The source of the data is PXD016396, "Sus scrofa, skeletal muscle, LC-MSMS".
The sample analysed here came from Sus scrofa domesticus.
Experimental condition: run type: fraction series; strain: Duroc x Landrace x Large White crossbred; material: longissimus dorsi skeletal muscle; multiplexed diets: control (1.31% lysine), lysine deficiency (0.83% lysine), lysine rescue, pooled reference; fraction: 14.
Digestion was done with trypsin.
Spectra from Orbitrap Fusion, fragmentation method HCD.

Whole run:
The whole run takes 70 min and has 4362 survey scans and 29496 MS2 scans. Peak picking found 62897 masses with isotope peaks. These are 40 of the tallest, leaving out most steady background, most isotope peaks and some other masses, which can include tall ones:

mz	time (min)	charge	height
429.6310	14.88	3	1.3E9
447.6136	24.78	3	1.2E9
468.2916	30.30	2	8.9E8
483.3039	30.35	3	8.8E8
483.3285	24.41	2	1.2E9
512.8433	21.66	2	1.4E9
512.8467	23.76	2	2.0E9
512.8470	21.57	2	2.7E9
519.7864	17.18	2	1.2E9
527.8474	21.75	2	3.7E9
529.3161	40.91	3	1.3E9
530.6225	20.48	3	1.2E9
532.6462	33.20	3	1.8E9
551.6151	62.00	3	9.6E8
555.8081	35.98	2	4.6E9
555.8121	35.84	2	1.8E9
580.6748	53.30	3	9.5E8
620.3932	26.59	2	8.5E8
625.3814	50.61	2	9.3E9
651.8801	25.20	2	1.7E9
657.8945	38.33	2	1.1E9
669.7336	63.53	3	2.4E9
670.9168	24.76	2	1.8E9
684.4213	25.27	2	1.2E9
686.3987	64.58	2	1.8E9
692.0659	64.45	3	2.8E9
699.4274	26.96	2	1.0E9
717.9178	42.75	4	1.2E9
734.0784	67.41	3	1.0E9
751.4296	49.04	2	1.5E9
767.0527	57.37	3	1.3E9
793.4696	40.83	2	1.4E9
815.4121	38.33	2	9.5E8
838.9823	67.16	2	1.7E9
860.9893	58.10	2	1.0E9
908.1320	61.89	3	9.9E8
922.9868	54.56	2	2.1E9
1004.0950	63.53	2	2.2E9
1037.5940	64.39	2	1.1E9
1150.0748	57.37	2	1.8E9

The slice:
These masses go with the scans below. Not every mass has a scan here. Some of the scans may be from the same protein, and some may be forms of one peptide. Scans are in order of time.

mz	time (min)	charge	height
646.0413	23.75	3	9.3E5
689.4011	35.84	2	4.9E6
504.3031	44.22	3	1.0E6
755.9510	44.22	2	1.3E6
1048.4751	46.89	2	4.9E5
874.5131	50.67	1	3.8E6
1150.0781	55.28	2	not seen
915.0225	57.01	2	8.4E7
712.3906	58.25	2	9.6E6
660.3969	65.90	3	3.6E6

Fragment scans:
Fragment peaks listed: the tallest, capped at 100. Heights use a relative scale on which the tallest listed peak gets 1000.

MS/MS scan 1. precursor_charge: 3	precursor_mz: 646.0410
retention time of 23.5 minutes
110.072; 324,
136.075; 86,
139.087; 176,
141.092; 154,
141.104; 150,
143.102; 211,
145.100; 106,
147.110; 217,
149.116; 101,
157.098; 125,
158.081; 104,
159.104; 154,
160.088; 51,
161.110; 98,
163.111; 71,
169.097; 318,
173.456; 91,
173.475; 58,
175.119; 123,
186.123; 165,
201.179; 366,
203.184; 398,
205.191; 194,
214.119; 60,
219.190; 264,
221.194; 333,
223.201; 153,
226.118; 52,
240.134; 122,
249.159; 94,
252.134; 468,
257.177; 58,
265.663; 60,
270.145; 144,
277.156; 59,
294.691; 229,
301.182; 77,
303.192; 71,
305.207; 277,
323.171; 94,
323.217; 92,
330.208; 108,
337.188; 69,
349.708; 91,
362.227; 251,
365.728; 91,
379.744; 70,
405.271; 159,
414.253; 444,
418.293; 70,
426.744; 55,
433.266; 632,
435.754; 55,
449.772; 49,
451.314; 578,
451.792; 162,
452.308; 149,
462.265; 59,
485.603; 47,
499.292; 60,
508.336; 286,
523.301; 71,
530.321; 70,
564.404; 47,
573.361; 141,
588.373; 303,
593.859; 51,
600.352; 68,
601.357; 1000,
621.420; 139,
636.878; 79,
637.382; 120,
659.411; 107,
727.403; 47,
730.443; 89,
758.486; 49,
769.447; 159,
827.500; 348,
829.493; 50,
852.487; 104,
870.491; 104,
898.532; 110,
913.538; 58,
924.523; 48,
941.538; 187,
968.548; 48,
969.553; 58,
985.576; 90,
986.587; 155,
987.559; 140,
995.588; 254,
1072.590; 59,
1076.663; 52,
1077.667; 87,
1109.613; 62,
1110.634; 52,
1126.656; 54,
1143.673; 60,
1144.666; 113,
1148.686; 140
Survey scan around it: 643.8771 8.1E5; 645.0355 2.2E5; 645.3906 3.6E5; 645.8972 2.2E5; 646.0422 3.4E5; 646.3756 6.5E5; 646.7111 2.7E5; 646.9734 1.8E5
What it could be:
* (itraq8)-GAPAPATAPAPAAHK(itraq8) [99%]
From: H1.10 linker histone (H1-10, A0A4X1TWR8)
Peak labels: 451.31 -> y1+ +K(itraq8); 588.37 -> y2+ +H; 294.69 -> y2++; 659.41 -> y3+ +A; 330.21 -> y3++; 730.44 -> y4+ +A; 365.73 -> y4++; 827.50 -> y5+ +P; 414.25 -> y5++; 898.53 -> y6+ +A; 449.77 -> y6++; 995.59 -> y7+ +P; 362.23 -> b1+ +(itraq8)-G; 433.27 -> b2+ +A; 530.32 -> b3+ +P; 601.36 -> b4+ +A; 769.45 -> b6+ +PA; 870.49 -> b7+ +T; 941.54 -> b8+ +A; 1109.61 -> b10+ +PA; 852.49 -> b7-H2O+; 405.27 -> a2+; 573.36 -> a4+; 913.54 -> a8+; 240.13 -> internal APA; 252.13 -> internal PAT-H2O; 270.15 -> internal PAT; 110.07 -> imm. H

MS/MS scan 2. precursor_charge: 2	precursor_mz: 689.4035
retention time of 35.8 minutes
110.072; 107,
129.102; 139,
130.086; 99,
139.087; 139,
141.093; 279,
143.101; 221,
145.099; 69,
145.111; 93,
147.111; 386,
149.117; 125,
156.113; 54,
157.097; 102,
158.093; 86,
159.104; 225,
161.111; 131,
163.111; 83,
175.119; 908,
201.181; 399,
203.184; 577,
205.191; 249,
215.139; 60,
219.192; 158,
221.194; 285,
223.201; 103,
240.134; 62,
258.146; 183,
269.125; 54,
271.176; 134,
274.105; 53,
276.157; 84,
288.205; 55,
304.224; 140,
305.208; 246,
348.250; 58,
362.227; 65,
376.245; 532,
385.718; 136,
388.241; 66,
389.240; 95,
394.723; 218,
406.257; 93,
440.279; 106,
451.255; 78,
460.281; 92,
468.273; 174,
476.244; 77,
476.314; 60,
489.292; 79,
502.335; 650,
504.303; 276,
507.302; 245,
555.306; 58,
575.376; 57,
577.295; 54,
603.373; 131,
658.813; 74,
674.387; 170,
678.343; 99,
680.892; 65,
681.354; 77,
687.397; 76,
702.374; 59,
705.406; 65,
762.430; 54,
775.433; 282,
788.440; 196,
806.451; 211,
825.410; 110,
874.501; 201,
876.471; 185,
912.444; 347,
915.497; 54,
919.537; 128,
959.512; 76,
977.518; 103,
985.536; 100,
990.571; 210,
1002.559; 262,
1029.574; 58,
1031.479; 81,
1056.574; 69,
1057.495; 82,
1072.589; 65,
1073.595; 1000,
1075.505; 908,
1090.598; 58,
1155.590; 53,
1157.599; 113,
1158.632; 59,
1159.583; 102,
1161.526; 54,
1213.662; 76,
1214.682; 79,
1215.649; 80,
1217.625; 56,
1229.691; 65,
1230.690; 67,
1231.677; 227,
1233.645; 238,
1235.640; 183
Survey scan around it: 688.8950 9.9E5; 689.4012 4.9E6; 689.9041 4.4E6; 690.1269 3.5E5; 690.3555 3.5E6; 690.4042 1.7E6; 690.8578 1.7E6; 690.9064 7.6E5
What it could be:
* (itraq8)-AQVTGDTIIR [99%]
From: Cardiomyopathy-associated protein 5 (CMYA5, A0A8D0USL1)
Peak labels: 175.12 -> y1+ +R; 288.21 -> y2+ +I; 502.34 -> y4+ +TI; 674.39 -> y6+ +GD; 775.43 -> y7+ +T; 874.50 -> y8+ +V; 1002.56 -> y9+ +Q; 376.25 -> b1+ +(itraq8)-A; 504.30 -> b2+ +Q; 603.37 -> b3+ +V; 876.47 -> b6+ +TGD; 977.52 -> b7+ +T; 1090.60 -> b8+ +I; 158.09 -> y1-NH3+; 271.18 -> y2-NH3+; 985.54 -> y9-NH3+; 687.40 -> b4-NH3+; 959.51 -> b7-H2O+; 1072.59 -> b8-H2O+; 1073.60 -> b8-NH3+; 348.25 -> a1+; 476.31 -> a2+; 575.38 -> a3+; 680.89 -> precursor-NH3++; 240.13 -> internal VTG-H2O; 258.15 -> internal VTG; 274.11 -> internal TGD

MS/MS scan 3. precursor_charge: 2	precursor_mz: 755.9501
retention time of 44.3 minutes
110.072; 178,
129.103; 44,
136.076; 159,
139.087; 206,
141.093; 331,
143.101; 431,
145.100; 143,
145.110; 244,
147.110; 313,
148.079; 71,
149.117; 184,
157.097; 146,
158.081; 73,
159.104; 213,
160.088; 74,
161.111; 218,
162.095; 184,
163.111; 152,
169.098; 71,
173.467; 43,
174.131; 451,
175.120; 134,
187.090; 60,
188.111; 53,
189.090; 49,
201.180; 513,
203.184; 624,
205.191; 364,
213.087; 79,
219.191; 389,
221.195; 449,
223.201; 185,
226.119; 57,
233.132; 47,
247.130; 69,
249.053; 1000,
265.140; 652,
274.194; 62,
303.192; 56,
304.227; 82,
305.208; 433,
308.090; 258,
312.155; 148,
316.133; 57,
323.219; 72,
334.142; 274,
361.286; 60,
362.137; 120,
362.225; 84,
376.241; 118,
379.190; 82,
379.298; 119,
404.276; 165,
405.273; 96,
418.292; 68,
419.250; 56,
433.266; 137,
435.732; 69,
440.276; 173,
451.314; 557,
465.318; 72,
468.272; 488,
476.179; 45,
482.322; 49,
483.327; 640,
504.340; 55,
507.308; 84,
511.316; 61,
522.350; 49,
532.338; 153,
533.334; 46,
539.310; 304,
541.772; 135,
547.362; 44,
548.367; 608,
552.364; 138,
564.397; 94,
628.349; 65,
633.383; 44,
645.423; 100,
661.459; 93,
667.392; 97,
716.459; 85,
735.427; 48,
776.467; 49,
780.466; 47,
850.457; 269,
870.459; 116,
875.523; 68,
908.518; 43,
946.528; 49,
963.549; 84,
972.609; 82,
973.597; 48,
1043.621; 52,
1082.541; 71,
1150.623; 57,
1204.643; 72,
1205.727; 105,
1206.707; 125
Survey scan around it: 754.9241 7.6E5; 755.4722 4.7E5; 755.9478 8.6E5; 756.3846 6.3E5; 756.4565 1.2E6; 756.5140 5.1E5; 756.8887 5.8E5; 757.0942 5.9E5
What it could be:
* (itraq8)-YAPVDIPK(itraq8) [99%]
From: Cardiomyopathy-associated protein 5 (CMYA5, A0A8D0USL1)
Peak labels: 451.31 -> y1+ +K(itraq8); 548.37 -> y2+ +P; 661.46 -> y3+ +I; 776.47 -> y4+ +D; 972.61 -> y6+ +PV; 1043.62 -> y7+ +A; 468.27 -> b1+ +(itraq8)-Y; 539.31 -> b2+ +A; 735.43 -> b4+ +PV; 850.46 -> b5+ +D; 963.55 -> b6+ +I; 440.28 -> a1+; 511.32 -> a2+; 136.08 -> imm. Y; 305.21 -> intact tag

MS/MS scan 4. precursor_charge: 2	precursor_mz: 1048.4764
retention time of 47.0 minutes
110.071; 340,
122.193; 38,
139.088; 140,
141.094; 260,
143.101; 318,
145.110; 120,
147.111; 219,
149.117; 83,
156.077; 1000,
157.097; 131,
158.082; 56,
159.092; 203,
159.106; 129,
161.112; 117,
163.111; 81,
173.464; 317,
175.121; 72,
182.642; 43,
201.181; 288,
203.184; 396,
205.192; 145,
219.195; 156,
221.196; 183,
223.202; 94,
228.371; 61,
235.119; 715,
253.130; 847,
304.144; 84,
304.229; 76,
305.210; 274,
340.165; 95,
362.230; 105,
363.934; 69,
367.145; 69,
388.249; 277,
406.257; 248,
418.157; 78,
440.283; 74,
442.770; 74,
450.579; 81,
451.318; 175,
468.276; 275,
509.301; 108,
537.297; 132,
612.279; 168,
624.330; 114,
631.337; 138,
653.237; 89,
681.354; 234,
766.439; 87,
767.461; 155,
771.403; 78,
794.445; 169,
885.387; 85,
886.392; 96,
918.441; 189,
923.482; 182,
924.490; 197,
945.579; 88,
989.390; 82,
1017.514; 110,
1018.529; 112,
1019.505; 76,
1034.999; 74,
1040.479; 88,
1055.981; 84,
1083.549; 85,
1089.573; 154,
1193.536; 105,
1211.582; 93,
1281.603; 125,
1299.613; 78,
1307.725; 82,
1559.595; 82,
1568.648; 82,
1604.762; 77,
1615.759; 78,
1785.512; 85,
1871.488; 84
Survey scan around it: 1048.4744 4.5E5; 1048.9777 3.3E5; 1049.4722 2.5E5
What it could be: no peptide assigned

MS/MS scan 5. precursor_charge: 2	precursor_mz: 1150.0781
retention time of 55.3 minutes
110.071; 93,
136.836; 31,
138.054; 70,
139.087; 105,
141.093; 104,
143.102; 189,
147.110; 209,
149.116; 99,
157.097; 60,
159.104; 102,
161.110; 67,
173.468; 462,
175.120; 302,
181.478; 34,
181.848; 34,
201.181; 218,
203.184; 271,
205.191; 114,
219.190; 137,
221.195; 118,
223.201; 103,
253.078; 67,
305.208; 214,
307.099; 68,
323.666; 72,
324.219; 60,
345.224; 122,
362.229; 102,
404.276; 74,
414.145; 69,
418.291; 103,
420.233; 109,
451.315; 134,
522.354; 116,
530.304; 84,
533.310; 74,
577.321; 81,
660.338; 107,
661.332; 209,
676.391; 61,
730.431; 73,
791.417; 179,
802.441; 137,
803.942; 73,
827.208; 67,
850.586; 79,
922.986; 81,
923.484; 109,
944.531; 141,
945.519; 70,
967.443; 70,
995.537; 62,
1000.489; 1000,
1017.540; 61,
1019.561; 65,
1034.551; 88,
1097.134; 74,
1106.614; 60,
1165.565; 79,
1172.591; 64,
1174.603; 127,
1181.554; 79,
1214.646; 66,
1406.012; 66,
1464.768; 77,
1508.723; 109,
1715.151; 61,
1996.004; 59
What it could be: not identified

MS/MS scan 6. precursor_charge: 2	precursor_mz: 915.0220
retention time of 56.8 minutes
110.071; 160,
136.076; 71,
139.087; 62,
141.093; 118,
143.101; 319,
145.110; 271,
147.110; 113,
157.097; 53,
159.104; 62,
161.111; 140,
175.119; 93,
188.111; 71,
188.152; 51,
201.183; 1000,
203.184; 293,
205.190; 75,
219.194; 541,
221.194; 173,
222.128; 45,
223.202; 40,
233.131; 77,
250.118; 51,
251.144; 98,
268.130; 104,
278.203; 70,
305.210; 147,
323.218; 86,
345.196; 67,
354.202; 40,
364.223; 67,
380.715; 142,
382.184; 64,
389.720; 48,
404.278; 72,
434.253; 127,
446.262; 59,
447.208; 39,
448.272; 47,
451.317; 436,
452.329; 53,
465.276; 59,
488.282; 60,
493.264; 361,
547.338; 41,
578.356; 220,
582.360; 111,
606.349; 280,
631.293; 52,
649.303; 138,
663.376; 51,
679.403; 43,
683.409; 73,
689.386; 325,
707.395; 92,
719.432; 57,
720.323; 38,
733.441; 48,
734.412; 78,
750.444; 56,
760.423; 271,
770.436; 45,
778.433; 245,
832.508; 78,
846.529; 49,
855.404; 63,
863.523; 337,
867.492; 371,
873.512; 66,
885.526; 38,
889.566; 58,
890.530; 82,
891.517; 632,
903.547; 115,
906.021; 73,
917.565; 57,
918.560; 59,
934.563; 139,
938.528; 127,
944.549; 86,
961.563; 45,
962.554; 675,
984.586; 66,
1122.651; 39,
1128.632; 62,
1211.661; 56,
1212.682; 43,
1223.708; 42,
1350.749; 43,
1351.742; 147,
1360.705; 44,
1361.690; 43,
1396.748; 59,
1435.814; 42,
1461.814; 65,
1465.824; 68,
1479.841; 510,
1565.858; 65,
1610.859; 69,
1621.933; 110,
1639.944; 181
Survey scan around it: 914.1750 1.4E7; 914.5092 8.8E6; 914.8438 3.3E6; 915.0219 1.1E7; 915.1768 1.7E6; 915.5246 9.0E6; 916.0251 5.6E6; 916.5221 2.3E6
What it could be: no reliable match

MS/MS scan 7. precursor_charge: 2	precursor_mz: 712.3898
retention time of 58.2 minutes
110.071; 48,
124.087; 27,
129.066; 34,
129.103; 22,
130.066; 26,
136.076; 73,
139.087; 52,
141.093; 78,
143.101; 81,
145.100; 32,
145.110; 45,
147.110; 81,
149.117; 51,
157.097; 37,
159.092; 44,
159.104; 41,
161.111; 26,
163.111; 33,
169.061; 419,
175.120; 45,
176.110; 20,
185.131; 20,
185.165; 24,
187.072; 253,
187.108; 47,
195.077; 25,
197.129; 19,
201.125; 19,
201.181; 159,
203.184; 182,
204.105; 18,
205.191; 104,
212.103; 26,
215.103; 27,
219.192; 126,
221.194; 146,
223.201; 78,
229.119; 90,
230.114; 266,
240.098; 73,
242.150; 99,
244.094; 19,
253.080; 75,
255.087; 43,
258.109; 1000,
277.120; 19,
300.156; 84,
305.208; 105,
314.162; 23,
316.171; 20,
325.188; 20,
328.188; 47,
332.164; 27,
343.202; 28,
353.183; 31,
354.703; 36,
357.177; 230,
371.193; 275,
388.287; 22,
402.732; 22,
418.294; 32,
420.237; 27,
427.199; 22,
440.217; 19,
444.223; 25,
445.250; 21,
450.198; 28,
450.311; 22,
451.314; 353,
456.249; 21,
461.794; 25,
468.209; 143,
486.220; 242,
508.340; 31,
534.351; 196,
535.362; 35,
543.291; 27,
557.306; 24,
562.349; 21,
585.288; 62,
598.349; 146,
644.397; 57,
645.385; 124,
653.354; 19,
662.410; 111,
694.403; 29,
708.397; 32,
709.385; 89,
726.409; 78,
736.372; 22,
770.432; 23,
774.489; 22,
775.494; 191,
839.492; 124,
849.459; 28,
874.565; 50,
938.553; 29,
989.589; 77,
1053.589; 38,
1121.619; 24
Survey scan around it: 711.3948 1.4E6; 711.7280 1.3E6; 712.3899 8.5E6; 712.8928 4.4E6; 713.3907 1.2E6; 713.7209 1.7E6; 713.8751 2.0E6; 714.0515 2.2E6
What it could be:
* (ac)-SGALDVLQM(ox)K(itraq8) [99%]
From: Small ribosomal subunit protein uS2 (RPSA, Q4GWZ2)
Peak labels: 451.31 -> y1+ +K(itraq8); 598.35 -> y2+ +M(ox); 726.41 -> y3+ +Q; 839.49 -> y4+ +L; 938.55 -> y5+ +V; 1053.59 -> y6+ +D; 187.07 -> b2+ +(ac)-SG; 258.11 -> b3+ +A; 371.19 -> b4+ +L; 486.22 -> b5+ +D; 585.29 -> b6+ +V; 534.35 -> y2-CH4SO+; 662.41 -> y3-CH4SO+; 708.40 -> y3-H2O+; 709.39 -> y3-NH3+; 775.49 -> y4-CH4SO+; 874.57 -> y5-CH4SO+; 989.59 -> y6-CH4SO+; 169.06 -> b2-H2O+; 240.10 -> b3-H2O+; 353.18 -> b4-H2O+; 468.21 -> b5-H2O+; 230.11 -> a3+; 129.07 -> internal GA; 187.11 -> internal DV-CO; 201.13 -> internal LD-CO; 215.10 -> internal DV; 229.12 -> internal LD; 242.15 -> internal LQ; 300.16 -> internal ALD; 328.19 -> internal LDV; 357.18 -> internal GALD

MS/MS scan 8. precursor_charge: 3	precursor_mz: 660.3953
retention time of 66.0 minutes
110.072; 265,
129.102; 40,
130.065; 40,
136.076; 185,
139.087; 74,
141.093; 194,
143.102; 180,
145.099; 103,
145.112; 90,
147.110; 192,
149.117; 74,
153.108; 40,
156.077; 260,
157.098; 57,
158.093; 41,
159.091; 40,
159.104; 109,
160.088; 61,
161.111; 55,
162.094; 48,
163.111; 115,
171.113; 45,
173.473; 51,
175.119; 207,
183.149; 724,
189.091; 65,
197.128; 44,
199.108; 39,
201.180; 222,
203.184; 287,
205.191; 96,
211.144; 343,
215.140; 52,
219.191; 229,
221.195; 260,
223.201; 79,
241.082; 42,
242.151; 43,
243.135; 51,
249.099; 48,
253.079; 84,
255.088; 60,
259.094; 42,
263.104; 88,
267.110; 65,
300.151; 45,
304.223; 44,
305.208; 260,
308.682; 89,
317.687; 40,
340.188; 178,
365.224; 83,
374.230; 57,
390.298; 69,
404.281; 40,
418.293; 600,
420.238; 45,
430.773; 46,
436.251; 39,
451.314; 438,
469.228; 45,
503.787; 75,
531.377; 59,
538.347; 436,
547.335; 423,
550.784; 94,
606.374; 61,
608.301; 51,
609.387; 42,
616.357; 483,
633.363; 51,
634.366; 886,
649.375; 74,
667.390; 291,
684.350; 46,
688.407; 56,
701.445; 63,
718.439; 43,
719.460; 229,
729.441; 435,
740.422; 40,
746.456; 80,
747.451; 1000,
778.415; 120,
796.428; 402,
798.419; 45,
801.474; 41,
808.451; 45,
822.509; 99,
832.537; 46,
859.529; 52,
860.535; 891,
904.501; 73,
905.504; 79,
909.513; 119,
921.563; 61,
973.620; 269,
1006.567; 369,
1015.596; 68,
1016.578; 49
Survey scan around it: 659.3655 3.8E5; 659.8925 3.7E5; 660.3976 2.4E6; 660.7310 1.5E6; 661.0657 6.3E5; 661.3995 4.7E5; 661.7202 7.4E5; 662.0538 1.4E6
What it could be:
* (itraq8)-LESIILPIEESK(itraq8) [99%]
From: Cardiomyopathy-associated protein 5 (CMYA5, A0A8D0USL1)
Peak labels: 451.31 -> y1+ +K(itraq8); 538.35 -> y2+ +S; 667.39 -> y3+ +E; 796.43 -> y4+ +E; 909.51 -> y5+ +I; 1006.57 -> y6+ +P; 503.79 -> y6++; 418.29 -> b1+ +(itraq8)-L; 547.34 -> b2+ +E; 634.37 -> b3+ +S; 747.45 -> b4+ +I; 860.54 -> b5+ +I; 973.62 -> b6+ +L; 649.38 -> y3-H2O+; 778.42 -> y4-H2O+; 616.36 -> b3-H2O+; 729.44 -> b4-H2O+; 390.30 -> a1+; 606.37 -> a3+; 719.46 -> a4+; 832.54 -> a5+; 183.15 -> internal LP-CO; 211.14 -> internal LP; 340.19 -> internal PIE; 469.23 -> internal PIEE; 305.21 -> intact tag

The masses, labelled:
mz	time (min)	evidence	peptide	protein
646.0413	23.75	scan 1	(itraq8)-GAPAPATAPAPAAHK(itraq8)	H1-10
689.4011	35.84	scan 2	(itraq8)-AQVTGDTIIR	CMYA5
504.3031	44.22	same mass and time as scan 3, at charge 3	(itraq8)-YAPVDIPK(itraq8)	CMYA5
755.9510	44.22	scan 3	(itraq8)-YAPVDIPK(itraq8)	CMYA5
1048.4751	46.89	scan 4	unassigned	-
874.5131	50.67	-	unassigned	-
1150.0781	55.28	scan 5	unassigned	-
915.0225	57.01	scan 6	unassigned	-
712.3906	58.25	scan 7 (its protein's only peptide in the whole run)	(ac)-SGALDVLQM(ox)K(itraq8)	RPSA (rests on one peptide)
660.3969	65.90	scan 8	(itraq8)-LESIILPIEESK(itraq8)	CMYA5

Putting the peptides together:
- Scans 2, 3 and 8: 3 peptides of Cardiomyopathy-associated protein 5 (CMYA5, A0A8D0USL1). These scans cover residues 2237-2246, 2866-2877 and 3136-3143 of its 4431 residues.